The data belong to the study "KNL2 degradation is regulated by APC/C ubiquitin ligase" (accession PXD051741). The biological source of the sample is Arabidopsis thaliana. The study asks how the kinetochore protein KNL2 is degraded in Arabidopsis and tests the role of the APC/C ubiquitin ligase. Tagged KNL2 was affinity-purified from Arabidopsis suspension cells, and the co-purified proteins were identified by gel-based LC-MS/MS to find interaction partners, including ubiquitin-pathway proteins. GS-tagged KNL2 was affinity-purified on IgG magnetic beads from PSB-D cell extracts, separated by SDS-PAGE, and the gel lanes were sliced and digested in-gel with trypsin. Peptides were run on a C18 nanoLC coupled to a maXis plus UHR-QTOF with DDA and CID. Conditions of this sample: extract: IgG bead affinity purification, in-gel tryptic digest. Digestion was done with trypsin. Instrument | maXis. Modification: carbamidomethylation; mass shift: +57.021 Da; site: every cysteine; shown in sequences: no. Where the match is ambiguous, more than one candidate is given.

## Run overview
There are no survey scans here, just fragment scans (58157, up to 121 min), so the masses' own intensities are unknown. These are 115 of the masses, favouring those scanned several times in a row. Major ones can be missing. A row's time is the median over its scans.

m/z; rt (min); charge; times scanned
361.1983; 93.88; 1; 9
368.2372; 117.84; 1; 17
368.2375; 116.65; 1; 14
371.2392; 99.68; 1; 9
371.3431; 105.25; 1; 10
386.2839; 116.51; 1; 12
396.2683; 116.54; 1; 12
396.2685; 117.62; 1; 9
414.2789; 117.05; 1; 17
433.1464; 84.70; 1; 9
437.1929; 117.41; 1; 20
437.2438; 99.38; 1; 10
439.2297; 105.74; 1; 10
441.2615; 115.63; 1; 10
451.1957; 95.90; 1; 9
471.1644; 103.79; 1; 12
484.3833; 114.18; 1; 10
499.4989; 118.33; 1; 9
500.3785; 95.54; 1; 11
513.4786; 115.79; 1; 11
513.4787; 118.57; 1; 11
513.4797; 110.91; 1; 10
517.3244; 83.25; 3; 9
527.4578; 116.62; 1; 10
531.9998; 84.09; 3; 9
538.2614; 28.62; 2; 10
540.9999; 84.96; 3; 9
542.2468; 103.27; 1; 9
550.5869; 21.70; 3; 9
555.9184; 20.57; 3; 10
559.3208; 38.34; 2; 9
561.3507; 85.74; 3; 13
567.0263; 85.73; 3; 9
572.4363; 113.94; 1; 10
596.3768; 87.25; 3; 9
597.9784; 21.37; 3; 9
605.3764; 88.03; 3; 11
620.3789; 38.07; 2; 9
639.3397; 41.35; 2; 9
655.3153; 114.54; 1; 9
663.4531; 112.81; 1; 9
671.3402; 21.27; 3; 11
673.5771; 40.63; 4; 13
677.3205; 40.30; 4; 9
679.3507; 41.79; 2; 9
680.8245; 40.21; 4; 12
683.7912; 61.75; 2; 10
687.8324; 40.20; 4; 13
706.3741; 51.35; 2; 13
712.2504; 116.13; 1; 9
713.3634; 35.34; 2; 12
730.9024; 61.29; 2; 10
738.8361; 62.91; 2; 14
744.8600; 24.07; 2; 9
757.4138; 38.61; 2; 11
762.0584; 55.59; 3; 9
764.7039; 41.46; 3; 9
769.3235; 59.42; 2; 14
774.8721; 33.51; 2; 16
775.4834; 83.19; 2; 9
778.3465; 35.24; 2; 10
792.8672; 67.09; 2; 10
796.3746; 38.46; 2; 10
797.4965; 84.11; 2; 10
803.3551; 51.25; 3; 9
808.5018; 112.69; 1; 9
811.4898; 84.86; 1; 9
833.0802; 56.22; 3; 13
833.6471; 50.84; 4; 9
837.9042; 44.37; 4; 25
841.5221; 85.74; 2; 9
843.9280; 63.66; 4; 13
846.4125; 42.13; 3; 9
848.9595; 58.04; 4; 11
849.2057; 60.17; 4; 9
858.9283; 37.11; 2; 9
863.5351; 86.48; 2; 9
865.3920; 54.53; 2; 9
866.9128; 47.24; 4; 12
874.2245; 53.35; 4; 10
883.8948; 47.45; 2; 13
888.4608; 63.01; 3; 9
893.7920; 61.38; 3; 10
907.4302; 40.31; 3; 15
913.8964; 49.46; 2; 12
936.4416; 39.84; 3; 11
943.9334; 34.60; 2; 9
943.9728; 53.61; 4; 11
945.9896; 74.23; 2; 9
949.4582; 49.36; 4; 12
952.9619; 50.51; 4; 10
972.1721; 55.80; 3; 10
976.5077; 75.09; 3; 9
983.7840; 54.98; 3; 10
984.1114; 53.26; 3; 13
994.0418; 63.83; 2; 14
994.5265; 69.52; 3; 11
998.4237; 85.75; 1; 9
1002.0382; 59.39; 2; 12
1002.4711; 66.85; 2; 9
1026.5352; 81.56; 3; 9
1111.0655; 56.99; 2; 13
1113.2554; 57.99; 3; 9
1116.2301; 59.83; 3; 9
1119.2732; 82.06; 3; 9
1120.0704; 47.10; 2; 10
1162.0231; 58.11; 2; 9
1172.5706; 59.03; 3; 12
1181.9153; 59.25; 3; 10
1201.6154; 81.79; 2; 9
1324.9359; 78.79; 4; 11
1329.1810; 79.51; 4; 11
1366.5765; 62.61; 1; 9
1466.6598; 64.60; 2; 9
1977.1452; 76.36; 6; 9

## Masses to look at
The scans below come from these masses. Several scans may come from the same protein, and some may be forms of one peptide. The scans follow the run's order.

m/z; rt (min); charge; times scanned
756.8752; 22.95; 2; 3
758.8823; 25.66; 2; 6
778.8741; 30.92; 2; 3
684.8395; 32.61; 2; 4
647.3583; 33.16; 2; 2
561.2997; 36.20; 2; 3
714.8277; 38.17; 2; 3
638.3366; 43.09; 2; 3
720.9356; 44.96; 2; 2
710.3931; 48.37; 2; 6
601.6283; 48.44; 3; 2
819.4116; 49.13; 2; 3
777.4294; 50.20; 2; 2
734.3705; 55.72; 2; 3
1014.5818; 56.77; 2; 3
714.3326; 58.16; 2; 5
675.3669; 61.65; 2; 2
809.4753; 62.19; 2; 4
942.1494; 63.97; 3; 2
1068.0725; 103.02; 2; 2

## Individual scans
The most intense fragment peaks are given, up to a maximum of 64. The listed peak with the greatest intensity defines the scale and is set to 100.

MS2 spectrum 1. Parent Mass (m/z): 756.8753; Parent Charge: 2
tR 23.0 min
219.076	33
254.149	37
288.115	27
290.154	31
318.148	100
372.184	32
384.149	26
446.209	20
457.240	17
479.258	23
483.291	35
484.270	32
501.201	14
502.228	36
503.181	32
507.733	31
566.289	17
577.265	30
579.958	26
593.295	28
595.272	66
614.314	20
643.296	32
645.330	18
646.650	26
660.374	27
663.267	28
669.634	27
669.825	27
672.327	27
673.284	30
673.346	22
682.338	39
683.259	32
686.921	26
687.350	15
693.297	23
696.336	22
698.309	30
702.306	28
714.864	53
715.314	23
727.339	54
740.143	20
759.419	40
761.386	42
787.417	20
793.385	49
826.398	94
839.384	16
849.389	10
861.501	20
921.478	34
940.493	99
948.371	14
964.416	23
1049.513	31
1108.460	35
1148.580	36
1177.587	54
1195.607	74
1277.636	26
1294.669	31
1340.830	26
Call: M(+15.99)AVQQLVDEHQAK, 90%
From: Protein CROWDED NUCLEI 1 (CRWN1, F4HRT5)
Identified fragments: [(219.076, "b2"), (254.149, "b3-CH4SO"), (290.154, "a3"), (318.148, "b3"), (446.209, "b4"), (595.272, "y5-NH3"), (687.350, "b6"), (727.339, "y6"), (826.398, "y7"), (921.478, "y8-H2O"), (1177.587, "y10-H2O"), (1195.607, "y10"), (1277.636, "y11-NH3"), (1294.669, "y11")]

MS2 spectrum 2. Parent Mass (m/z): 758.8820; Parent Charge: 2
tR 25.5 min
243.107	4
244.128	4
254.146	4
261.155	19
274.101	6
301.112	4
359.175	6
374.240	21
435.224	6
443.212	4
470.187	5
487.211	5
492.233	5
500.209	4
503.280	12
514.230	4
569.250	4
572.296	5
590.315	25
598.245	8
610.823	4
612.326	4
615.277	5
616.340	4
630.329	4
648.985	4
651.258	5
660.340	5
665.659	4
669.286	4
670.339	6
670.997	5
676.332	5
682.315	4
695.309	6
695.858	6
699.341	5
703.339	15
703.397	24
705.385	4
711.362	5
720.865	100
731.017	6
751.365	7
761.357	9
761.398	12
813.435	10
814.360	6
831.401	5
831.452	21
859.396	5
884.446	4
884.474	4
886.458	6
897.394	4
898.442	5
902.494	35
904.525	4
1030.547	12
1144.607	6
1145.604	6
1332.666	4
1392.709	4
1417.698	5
Call: VSGENQAQLSEINK, 99%
From: Protein CROWDED NUCLEI 1 (CRWN1, F4HRT5)
Identified fragments: [(243.107, "NQ internal"), (244.128, "b3"), (261.155, "y2"), (274.101, "SGE internal"), (301.112, "GEN internal"), (374.240, "y3"), (470.187, "b5-NH3"), (487.211, "b5"), (503.280, "y4"), (572.296, "y5-H2O"), (590.315, "y5"), (598.245, "b6-NH3"), (615.277, "b6"), (669.286, "b7-NH3"), (703.397, "y6"), (813.435, "y7-H2O"), (814.360, "b8"), (831.452, "y7"), (884.474, "y8-H2O"), (902.494, "y8"), (1030.547, "y9"), (1144.607, "y10"), (1145.604, "y10 isotope"), (1417.698, "y13")]

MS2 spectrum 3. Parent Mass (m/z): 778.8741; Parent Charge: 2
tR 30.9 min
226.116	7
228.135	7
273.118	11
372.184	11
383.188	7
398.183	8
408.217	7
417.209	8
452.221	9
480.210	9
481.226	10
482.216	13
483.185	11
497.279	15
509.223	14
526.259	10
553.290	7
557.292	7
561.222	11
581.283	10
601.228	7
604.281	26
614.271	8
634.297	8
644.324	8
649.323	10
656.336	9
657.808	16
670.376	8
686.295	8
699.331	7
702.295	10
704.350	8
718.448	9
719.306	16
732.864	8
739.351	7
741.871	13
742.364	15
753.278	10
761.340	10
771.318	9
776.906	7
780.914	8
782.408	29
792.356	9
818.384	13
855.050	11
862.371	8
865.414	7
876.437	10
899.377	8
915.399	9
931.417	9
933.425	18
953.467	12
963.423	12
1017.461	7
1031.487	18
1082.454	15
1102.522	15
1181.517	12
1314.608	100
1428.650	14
Call: KNPDAVNVDGWADR, 99%
From: AP-2 complex subunit alpha-1 (ALPHA-ADR, Q8LPL6) (or a close relative)
Identified fragments: [(226.116, "b2-NH3"), (273.118, "y2-NH3"), (383.188, "PDAV internal"), (526.259, "b5"), (604.281, "y5"), (634.297, "b12(2+)"), (657.808, "y12(2+)"), (719.306, "y6"), (818.384, "y7"), (915.399, "y8-NH3"), (953.467, "b9"), (1031.487, "y9"), (1102.522, "y10"), (1314.608, "y12"), (1428.650, "y13")]

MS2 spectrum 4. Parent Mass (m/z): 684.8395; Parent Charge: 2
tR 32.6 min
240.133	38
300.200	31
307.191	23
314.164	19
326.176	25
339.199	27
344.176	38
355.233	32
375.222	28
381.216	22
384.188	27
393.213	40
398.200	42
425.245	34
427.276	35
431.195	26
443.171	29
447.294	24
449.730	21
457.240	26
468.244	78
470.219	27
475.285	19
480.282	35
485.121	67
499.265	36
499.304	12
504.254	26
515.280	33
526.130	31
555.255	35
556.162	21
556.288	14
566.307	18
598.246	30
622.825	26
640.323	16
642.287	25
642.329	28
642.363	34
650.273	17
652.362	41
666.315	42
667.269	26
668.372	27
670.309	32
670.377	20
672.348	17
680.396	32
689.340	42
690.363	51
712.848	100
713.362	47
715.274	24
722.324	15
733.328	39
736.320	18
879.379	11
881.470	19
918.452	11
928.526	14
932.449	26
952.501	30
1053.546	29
Call: NNSTASNLVSFSK, 90%
From: Polyribonucleotide nucleotidyltransferase 2, mitochondrial (PNP2, Q9S7G6)
Identified fragments: [(381.216, "y3"), (468.244, "y4"), (680.396, "y6"), (881.470, "y8"), (952.501, "y9"), (1053.546, "y10")]

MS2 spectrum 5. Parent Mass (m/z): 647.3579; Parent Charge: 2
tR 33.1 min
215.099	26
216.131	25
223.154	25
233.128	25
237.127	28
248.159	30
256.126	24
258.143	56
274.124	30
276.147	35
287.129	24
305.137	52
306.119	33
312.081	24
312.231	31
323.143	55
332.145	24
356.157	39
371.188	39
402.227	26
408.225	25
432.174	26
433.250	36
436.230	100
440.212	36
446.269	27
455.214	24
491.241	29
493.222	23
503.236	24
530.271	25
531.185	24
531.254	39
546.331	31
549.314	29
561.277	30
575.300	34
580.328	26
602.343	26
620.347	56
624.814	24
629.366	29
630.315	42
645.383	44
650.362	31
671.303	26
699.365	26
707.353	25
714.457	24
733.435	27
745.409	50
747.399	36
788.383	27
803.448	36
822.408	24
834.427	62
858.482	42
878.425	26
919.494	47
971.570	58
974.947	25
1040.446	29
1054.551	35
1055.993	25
Call: NAHLIAIADVEK, 99%
From: Protein CROWDED NUCLEI 1 (CRWN1, F4HRT5)
Identified fragments: [(258.143, "y2-H2O"), (305.137, "b3-H2O"), (306.119, "b3-NH3"), (323.143, "b3"), (371.188, "AIAD internal"), (436.230, "b4"), (549.314, "b5"), (561.277, "y5"), (602.343, "b6-H2O"), (620.347, "b6"), (733.435, "b7"), (745.409, "y7"), (858.482, "y8"), (919.494, "b9"), (971.570, "y9")]

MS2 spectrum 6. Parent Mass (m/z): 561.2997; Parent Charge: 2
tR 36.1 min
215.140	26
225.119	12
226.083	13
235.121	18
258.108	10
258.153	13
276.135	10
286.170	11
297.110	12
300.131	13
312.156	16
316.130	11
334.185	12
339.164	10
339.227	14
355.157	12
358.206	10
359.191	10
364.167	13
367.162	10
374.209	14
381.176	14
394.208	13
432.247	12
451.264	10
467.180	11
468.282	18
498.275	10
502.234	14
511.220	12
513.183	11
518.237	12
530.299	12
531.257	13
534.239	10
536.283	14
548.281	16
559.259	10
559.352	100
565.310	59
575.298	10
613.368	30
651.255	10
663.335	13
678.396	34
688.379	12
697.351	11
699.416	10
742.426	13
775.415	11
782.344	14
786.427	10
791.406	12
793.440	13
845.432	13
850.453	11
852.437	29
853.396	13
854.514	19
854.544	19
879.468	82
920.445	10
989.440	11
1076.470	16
Call: ELSNINYLR, 99%
From: Protein CROWDED NUCLEI 1 (CRWN1, F4HRT5)
Identified fragments: [(215.140, "a2"), (312.156, "b3-H2O"), (451.264, "y3"), (548.281, "y4-NH3"), (565.310, "y4"), (678.396, "y5"), (775.415, "y6-NH3"), (879.468, "y7")]

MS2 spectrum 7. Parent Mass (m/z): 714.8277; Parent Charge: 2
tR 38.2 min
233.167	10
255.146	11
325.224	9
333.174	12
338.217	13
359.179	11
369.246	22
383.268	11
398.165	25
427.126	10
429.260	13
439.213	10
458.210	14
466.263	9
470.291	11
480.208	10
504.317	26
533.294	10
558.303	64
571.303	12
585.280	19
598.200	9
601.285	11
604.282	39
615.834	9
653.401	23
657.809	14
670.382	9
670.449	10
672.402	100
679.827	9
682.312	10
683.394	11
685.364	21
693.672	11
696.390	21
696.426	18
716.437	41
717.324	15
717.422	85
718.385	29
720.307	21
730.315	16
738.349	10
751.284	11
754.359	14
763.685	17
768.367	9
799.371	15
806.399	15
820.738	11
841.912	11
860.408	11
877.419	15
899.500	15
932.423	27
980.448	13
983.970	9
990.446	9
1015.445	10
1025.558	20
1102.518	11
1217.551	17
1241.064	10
Against scan 3, the neutral mass is about 128.09 Da lighter. Shared peaks include that scan's y5, y10 and y12(2+). Moved by the same mass: that scan's b5 to 398.165 (b4 here).
Call: NPDAVNVDGWADR, 90%
From: AP-2 complex subunit alpha-1 (ALPHA-ADR, Q8LPL6) (or a close relative)
Identified fragments: [(398.165, "b4"), (458.210, "y8-NH3(2+)"), (480.208, "b5-NH3"), (604.282, "y5"), (657.809, "y12(2+)"), (932.423, "y8"), (1102.518, "y10"), (1217.551, "y11")]

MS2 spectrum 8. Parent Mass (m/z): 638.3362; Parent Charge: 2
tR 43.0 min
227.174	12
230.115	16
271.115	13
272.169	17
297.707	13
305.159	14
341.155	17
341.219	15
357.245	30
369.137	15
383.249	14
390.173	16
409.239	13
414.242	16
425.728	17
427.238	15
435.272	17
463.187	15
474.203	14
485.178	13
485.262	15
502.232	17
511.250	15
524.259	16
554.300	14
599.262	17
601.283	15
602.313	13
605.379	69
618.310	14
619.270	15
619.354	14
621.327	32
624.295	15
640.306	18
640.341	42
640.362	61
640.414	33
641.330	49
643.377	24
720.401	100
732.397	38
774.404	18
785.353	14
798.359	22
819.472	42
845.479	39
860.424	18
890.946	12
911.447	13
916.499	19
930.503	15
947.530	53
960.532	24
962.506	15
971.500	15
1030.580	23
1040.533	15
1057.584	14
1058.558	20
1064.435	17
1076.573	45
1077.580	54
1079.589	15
Call: AQEQVDFIIGR, 99%
From: Polyribonucleotide nucleotidyltransferase 2, mitochondrial (PNP2, Q9S7G6)
Identified fragments: [(605.379, "y5"), (720.401, "y6"), (819.472, "y7"), (930.503, "y8-NH3"), (947.530, "y8"), (1058.558, "y9-H2O"), (1076.573, "y9"), (1077.580, "y9 isotope")]

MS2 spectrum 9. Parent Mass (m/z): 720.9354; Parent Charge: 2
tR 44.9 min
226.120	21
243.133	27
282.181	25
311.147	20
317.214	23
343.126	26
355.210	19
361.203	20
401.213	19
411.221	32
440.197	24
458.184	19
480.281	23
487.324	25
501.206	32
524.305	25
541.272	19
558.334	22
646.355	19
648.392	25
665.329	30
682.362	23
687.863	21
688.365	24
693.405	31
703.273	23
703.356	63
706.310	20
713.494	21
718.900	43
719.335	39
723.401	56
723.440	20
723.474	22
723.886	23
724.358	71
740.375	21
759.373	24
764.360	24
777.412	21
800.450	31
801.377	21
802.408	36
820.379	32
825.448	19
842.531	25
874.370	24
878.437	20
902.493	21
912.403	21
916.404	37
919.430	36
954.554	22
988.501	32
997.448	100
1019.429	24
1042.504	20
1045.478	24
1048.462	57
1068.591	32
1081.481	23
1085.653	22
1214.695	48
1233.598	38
Call: LLEDKEIILNLK, 90%
From: Protein CROWDED NUCLEI 1 (CRWN1, F4HRT5)
Identified fragments: [(487.324, "y4"), (713.494, "y6"), (842.531, "y7"), (954.554, "b8"), (1085.653, "y9"), (1214.695, "y10")]

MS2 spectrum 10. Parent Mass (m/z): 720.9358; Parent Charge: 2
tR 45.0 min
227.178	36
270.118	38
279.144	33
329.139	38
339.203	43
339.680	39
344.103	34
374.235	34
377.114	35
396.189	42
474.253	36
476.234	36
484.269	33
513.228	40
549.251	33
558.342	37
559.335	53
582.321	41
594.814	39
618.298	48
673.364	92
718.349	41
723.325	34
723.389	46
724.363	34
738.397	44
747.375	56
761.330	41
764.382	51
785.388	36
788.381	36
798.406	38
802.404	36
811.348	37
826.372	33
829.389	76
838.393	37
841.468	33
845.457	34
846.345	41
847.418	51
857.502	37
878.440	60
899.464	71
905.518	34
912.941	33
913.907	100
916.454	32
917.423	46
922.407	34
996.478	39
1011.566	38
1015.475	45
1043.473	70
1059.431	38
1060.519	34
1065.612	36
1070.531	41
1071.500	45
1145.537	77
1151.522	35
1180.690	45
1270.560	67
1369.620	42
Call: LLEDKEIILNLK, 90%
From: Protein CROWDED NUCLEI 1 (CRWN1, F4HRT5)
Identified fragments: [(227.178, "b2"), (374.235, "y3"), (582.321, "b5-NH3"), (841.468, "b7")]

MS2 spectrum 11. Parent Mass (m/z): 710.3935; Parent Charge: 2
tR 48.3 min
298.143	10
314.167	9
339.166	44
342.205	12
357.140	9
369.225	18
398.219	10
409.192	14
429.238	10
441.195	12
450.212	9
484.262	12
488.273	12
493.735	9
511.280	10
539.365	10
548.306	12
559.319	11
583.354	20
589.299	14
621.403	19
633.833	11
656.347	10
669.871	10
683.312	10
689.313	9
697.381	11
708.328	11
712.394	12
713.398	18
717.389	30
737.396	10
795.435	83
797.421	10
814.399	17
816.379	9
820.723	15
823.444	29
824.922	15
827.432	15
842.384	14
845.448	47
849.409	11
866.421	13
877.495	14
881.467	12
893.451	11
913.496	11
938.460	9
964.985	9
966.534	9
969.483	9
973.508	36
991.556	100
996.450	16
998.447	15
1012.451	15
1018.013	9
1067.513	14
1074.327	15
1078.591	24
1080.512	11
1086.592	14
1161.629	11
Call: LDLSPVPDTIPPR, 90%
From: AP-2 complex subunit alpha-1 (ALPHA-ADR, Q8LPL6) (or a close relative)
Identified fragments: [(342.205, "b3"), (369.225, "y3"), (398.219, "y7(2+)"), (429.238, "b4"), (583.354, "y5"), (795.435, "y7"), (877.495, "y8-NH3"), (991.556, "y9"), (1078.591, "y10")]

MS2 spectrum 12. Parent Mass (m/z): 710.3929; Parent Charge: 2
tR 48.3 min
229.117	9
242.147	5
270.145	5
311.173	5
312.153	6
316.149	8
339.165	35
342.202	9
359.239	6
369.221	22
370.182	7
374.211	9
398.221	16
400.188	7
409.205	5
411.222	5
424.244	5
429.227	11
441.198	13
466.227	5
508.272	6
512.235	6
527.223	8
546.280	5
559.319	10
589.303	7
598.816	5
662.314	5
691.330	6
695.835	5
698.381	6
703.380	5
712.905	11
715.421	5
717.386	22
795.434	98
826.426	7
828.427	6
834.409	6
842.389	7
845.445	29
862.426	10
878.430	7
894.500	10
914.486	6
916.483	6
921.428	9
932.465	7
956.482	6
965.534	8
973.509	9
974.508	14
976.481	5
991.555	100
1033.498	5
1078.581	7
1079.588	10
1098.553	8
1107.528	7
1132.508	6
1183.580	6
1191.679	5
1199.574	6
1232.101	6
The same precursor as scan 11 and at about the same time. Shared peaks include scan 11's b3, b4, y3, y7, y7(2+), y9 and y10.
Call: LDLSPVPDTIPPR, 99%
From: AP-2 complex subunit alpha-1 (ALPHA-ADR, Q8LPL6) (or a close relative)
Identified fragments: [(229.117, "b2"), (312.153, "VPD internal"), (316.149, "DLS internal"), (342.202, "b3"), (369.221, "y3"), (398.221, "y7(2+)"), (409.205, "PVPD internal"), (411.222, "b4-H2O"), (429.227, "b4"), (508.272, "b5-H2O"), (698.381, "y6"), (795.434, "y7"), (894.500, "y8"), (991.555, "y9"), (1078.581, "y10"), (1191.679, "y11")]

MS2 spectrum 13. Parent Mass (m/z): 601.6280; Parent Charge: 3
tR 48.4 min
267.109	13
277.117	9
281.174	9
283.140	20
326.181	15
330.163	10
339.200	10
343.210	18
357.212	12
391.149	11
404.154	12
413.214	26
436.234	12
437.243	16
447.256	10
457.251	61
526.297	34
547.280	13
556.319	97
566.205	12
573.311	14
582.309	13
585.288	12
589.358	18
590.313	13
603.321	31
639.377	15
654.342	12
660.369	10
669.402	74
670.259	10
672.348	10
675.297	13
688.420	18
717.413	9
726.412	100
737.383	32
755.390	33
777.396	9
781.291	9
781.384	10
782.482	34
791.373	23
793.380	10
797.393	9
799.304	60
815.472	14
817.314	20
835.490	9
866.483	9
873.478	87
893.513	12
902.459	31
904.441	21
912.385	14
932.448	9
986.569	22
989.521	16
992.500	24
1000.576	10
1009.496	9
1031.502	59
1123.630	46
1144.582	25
Call: QPGCSASELFSILHEK, 90%
From: AP-2 complex subunit alpha-1 (ALPHA-ADR, Q8LPL6) (or a close relative)
Identified fragments: [(283.140, "b3"), (330.163, "SEL internal"), (413.214, "y3"), (437.243, "y7(2+)"), (526.297, "y4"), (639.377, "y5"), (670.259, "b7-H2O"), (672.348, "y12-NH3(2+)"), (726.412, "y6"), (799.304, "b8-H2O"), (817.314, "b8"), (873.478, "y7"), (912.385, "b9-H2O"), (986.569, "y8")]

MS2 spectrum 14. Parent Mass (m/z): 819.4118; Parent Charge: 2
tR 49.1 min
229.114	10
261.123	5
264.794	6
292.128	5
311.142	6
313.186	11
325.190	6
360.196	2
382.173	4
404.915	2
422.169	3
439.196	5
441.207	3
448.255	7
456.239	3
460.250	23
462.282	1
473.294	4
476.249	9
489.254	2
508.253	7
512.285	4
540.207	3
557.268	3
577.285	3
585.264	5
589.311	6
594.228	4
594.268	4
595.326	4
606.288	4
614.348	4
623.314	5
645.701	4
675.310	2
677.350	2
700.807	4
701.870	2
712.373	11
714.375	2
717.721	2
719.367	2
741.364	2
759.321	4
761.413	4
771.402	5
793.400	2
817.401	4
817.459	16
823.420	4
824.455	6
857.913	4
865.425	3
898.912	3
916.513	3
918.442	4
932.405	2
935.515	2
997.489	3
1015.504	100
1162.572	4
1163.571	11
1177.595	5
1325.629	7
Call: ALQYFPTIEDPSTR, 90%
From: AP-2 complex subunit alpha-1 (ALPHA-ADR, Q8LPL6) (or a close relative)
Identified fragments: [(292.128, "QY internal"), (313.186, "b3"), (439.196, "QYF internal"), (448.255, "a4"), (460.250, "y4"), (476.249, "b4"), (508.253, "y9(2+)"), (557.268, "y5-H2O"), (606.288, "b5-NH3"), (623.314, "b5"), (817.401, "y7"), (918.442, "y8"), (997.489, "y9-H2O"), (1015.504, "y9"), (1162.572, "y10"), (1325.629, "y11")]

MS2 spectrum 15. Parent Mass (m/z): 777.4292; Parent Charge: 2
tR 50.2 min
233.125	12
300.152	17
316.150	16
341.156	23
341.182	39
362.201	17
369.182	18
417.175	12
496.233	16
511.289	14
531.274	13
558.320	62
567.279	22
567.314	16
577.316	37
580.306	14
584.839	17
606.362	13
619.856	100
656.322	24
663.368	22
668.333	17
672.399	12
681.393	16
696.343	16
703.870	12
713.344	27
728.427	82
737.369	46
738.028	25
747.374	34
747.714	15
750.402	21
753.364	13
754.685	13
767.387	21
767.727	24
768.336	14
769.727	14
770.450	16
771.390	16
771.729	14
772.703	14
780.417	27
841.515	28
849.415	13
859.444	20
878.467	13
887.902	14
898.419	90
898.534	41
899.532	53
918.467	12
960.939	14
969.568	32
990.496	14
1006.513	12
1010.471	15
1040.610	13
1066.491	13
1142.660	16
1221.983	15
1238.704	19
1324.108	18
Call: DISPTAAGLGLPVTGGK, 99%
From: Protein CROWDED NUCLEI 1 (CRWN1, F4HRT5)
Identified fragments: [(316.150, "b3"), (341.182, "PTAA internal"), (362.201, "y4"), (496.233, "b5-H2O"), (511.289, "PTAAGL internal"), (558.320, "y6"), (567.279, "b6-H2O"), (619.856, "y14(2+)"), (656.322, "b7"), (663.368, "y15(2+)"), (713.344, "b8"), (728.427, "y8"), (841.515, "y9"), (898.534, "y10"), (969.568, "y11"), (1040.610, "y12"), (1238.704, "y14")]

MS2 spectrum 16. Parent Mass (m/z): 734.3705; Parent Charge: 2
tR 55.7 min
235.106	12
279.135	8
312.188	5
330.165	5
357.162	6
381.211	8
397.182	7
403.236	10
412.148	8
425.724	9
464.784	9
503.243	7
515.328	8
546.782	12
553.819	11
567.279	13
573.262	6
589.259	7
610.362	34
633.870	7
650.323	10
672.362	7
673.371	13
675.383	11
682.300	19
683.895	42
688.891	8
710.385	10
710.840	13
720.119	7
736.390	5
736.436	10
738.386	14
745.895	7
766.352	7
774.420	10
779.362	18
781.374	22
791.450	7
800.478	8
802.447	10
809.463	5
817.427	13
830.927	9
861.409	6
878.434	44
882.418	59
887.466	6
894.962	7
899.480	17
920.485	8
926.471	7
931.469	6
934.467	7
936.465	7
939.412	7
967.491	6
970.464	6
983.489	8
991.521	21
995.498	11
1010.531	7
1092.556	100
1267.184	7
Call: DFLPLTVDYQEK, 99%
From: Polyribonucleotide nucleotidyltransferase 2, mitochondrial (PNP2, Q9S7G6)
Identified fragments: [(235.106, "a2"), (546.782, "y9(2+)"), (567.279, "y4"), (682.300, "y5"), (781.374, "y6"), (882.418, "y7"), (995.498, "y8"), (1092.556, "y9")]

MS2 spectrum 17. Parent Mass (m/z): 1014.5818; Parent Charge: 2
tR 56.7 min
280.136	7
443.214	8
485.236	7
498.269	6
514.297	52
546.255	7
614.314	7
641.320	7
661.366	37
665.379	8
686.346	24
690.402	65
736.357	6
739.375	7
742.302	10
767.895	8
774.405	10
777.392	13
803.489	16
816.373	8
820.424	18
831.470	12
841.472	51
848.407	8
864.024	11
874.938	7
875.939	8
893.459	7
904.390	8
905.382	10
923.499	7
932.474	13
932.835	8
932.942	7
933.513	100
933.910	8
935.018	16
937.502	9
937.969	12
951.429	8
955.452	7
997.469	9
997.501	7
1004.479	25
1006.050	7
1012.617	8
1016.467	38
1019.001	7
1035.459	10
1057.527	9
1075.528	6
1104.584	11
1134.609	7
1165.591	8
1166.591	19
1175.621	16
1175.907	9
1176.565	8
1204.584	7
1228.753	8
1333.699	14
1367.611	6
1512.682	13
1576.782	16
Call: NTSPLTSVQALILPPAHLR, 60%
From: AP-2 complex subunit alpha-1 (ALPHA-ADR, Q8LPL6) (or a close relative), if the peptide is right
Identified fragments: [(614.314, "b6"), (690.402, "y6"), (803.489, "y7"), (1012.617, "y9-NH3"), (1228.753, "y11")]
Probable second peptide in the scan: YNTAGGEGTALCGIFPEIR, 2+, precursor 1013.49. Ions: y4 514.297, y5 661.366, y7 831.470, y9 1104.584, y10 1175.621, y12 1333.699, b15 1512.682, y15 1576.782

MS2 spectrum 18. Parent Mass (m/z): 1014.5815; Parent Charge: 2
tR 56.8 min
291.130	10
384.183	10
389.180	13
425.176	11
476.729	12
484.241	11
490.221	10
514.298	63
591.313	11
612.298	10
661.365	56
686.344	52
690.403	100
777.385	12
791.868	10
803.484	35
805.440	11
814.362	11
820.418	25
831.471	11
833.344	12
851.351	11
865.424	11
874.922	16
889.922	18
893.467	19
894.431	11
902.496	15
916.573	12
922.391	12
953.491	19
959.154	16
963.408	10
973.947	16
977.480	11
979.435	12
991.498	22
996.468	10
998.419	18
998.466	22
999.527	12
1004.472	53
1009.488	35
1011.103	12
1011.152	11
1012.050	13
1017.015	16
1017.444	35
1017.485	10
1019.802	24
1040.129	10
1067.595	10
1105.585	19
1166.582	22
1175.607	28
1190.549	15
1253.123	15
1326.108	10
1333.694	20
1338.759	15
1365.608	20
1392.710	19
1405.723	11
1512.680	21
Call: NTSPLTSVQALILPPAHLR, 60%
From: AP-2 complex subunit alpha-1 (ALPHA-ADR, Q8LPL6) (or a close relative), if the peptide is right
Identified fragments: [(690.403, "y6"), (803.484, "y7"), (916.573, "y8"), (999.527, "b10"), (1338.759, "b13")]
Probable second peptide in the scan: YNTAGGEGTALCGIFPEIR, 2+, precursor 1013.49. Ions: y4 514.298, y5 661.365, y7 831.471, b9 851.351, b10 922.391, y8 991.498, y12 1333.694, b14 1365.608, b15 1512.680

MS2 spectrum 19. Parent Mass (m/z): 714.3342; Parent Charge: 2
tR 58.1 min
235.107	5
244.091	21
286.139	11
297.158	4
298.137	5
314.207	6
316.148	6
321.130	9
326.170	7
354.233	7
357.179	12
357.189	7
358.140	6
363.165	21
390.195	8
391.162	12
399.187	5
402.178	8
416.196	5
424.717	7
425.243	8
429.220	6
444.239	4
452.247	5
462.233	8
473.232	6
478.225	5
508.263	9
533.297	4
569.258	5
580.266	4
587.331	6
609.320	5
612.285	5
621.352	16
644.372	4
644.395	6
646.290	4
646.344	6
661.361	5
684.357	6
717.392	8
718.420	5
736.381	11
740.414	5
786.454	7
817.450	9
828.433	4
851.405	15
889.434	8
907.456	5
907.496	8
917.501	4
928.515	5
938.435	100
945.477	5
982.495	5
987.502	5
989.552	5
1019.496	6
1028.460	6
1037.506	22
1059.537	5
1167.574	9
Call: AGDFVSDDIWFR, 99%
From: AP-2 complex subunit alpha-1 (ALPHA-ADR, Q8LPL6) (or a close relative)
Identified fragments: [(244.091, "b3"), (363.165, "a4"), (391.162, "b4"), (508.263, "y3"), (621.352, "y4"), (736.381, "y5"), (851.405, "y6"), (938.435, "y7"), (1019.496, "y8-H2O"), (1037.506, "y8")]

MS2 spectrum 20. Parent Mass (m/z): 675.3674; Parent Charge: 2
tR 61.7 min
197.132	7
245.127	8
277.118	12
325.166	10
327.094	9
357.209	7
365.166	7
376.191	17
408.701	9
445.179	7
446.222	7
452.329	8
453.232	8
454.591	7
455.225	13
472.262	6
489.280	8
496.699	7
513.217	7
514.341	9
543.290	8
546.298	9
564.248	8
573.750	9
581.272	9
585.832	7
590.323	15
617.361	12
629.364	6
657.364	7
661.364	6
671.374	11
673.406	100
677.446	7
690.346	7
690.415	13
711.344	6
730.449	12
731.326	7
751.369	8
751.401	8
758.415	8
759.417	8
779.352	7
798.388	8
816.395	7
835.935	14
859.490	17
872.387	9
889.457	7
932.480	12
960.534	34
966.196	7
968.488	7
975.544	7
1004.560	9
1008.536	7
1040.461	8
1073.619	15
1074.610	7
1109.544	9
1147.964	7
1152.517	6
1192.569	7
Call: EFLTEIELLSR, 99%
From: Probable LRR receptor-like serine/threonine-protein kinase At1g06840 (At1g06840, C0LGD7)
Identified fragments: [(245.127, "y2-NH3"), (277.118, "b2"), (357.209, "y6-NH3(2+)"), (472.262, "y8-NH3(2+)"), (617.361, "y5"), (730.449, "y6"), (859.490, "y7"), (960.534, "y8"), (1073.619, "y9")]

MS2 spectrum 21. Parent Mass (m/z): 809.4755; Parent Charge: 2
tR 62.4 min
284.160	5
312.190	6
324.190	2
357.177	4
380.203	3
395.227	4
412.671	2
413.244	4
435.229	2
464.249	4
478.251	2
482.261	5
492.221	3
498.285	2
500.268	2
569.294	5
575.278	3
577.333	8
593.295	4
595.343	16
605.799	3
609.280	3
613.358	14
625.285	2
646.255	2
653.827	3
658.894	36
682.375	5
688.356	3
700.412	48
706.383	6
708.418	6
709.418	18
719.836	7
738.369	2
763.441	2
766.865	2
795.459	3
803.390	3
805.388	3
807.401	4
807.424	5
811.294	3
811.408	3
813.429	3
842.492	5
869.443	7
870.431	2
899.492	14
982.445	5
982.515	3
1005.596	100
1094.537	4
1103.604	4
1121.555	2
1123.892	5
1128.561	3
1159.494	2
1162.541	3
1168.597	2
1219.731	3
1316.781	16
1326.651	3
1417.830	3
Call: ISTPTIPILLSTYAK, 99%
From: AP-2 complex subunit alpha-1 (ALPHA-ADR, Q8LPL6)
Identified fragments: [(284.160, "b3-H2O"), (312.190, "PTI internal"), (464.249, "y4-H2O"), (482.261, "y4"), (500.268, "b5"), (569.294, "y5"), (595.343, "b6-H2O"), (613.358, "b6"), (658.894, "y12(2+)"), (682.375, "y6"), (700.412, "y13-H2O(2+)"), (709.418, "y13(2+)"), (795.459, "y7"), (1005.596, "y9"), (1219.731, "y11"), (1316.781, "y12"), (1417.830, "y13")]

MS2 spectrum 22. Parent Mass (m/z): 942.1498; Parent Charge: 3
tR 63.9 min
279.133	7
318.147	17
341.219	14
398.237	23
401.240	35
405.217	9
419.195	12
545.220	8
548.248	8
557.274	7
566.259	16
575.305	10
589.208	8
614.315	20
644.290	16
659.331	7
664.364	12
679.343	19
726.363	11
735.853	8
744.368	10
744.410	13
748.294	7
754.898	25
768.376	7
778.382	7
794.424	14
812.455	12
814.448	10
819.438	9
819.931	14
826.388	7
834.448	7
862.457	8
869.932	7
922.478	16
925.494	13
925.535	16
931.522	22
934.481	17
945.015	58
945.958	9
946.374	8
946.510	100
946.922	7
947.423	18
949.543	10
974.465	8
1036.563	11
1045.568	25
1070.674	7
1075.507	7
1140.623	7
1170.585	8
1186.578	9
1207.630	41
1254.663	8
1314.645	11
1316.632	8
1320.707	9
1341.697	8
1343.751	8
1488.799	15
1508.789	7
Call: GDTQVLCTVTLGAPAEAQSLDSLVGPPK, 90%
From: Polyribonucleotide nucleotidyltransferase 2, mitochondrial (PNP2, Q9S7G6)
Identified fragments: [(341.219, "y3"), (398.237, "y4"), (614.315, "b6"), (754.898, "y15(2+)"), (812.455, "y8"), (925.535, "y9"), (974.465, "b9"), (1075.507, "b10"), (1140.623, "y11"), (1170.585, "b11-H2O"), (1316.632, "b13"), (1508.789, "y15")]

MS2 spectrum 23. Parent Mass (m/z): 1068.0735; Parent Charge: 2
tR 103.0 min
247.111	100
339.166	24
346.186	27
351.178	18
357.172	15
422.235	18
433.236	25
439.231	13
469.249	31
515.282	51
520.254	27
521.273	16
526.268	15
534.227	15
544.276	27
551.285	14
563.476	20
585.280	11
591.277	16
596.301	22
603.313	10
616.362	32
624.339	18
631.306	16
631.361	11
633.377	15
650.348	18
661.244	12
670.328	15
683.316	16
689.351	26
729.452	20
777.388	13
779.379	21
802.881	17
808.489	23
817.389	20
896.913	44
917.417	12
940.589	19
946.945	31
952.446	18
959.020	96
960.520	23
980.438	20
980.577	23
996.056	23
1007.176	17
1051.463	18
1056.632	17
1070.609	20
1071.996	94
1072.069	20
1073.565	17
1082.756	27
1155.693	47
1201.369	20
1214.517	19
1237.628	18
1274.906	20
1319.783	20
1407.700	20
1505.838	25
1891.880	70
Call: FAPDLSWYVDVILQLIDK, 90%
From: AP-2 complex subunit alpha-1 (ALPHA-ADR, Q8LPL6) (or a close relative)
Identified fragments: [(526.268, "b5-H2O"), (544.276, "b5"), (603.313, "a6"), (616.362, "y5"), (631.306, "b6"), (729.452, "y6"), (817.389, "b7"), (959.020, "y16(2+)"), (980.438, "b8"), (1056.632, "y9"), (1155.693, "y10")]

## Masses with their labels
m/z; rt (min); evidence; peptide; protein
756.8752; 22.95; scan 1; M(+15.99)AVQQLVDEHQAK; CRWN1
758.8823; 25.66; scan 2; VSGENQAQLSEINK; CRWN1
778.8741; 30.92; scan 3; KNPDAVNVDGWADR; ALPHA-ADR (or a close relative)
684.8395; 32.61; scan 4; NNSTASNLVSFSK; PNP2
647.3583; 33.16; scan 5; NAHLIAIADVEK; CRWN1
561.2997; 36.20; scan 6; ELSNINYLR; CRWN1
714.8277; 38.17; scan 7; NPDAVNVDGWADR; ALPHA-ADR (or a close relative)
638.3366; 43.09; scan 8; AQEQVDFIIGR; PNP2
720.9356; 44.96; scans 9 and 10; LLEDKEIILNLK; CRWN1
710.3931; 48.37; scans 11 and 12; LDLSPVPDTIPPR; ALPHA-ADR (or a close relative)
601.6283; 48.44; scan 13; QPGCSASELFSILHEK; ALPHA-ADR (or a close relative)
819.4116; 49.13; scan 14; ALQYFPTIEDPSTR; ALPHA-ADR (or a close relative)
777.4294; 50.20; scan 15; DISPTAAGLGLPVTGGK; CRWN1
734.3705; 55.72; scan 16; DFLPLTVDYQEK; PNP2
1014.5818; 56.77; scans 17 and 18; NTSPLTSVQALILPPAHLR (uncertain); ALPHA-ADR (or a close relative), if the peptide is right
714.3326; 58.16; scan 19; AGDFVSDDIWFR; ALPHA-ADR (or a close relative)
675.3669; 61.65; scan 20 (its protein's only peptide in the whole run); EFLTEIELLSR; At1g06840 (rests on one peptide)
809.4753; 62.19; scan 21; ISTPTIPILLSTYAK; ALPHA-ADR
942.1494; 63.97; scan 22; GDTQVLCTVTLGAPAEAQSLDSLVGPPK; PNP2
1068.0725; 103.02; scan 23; FAPDLSWYVDVILQLIDK; ALPHA-ADR (or a close relative)

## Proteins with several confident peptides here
- Scans 1, 2, 5, 6, 9, 10 and 15: 6 peptides of Protein CROWDED NUCLEI 1 (CRWN1, F4HRT5). These scans cover residues 103-114, 336-348, 441-452, 458-471, 647-655 and 772-788 of its 1132 residues.
- Scans 3, 7, 11, 12, 13, 14, 19, 21 and 23: 8 peptides of AP-2 complex subunit alpha-1 (ALPHA-ADR, Q8LPL6). These scans cover residues 172-185, 257-270, 424-453, 503-518, 522-536 and 799-811 of its 1012 residues. 7 of the peptides could also come from a close relative. Scans 17 and 18 may belong here too.
- Scans 4, 8, 16 and 22: 4 peptides of Polyribonucleotide nucleotidyltransferase 2, mitochondrial (PNP2, Q9S7G6). These scans cover residues 102-113, 395-422, 663-673 and 884-896 of its 991 residues.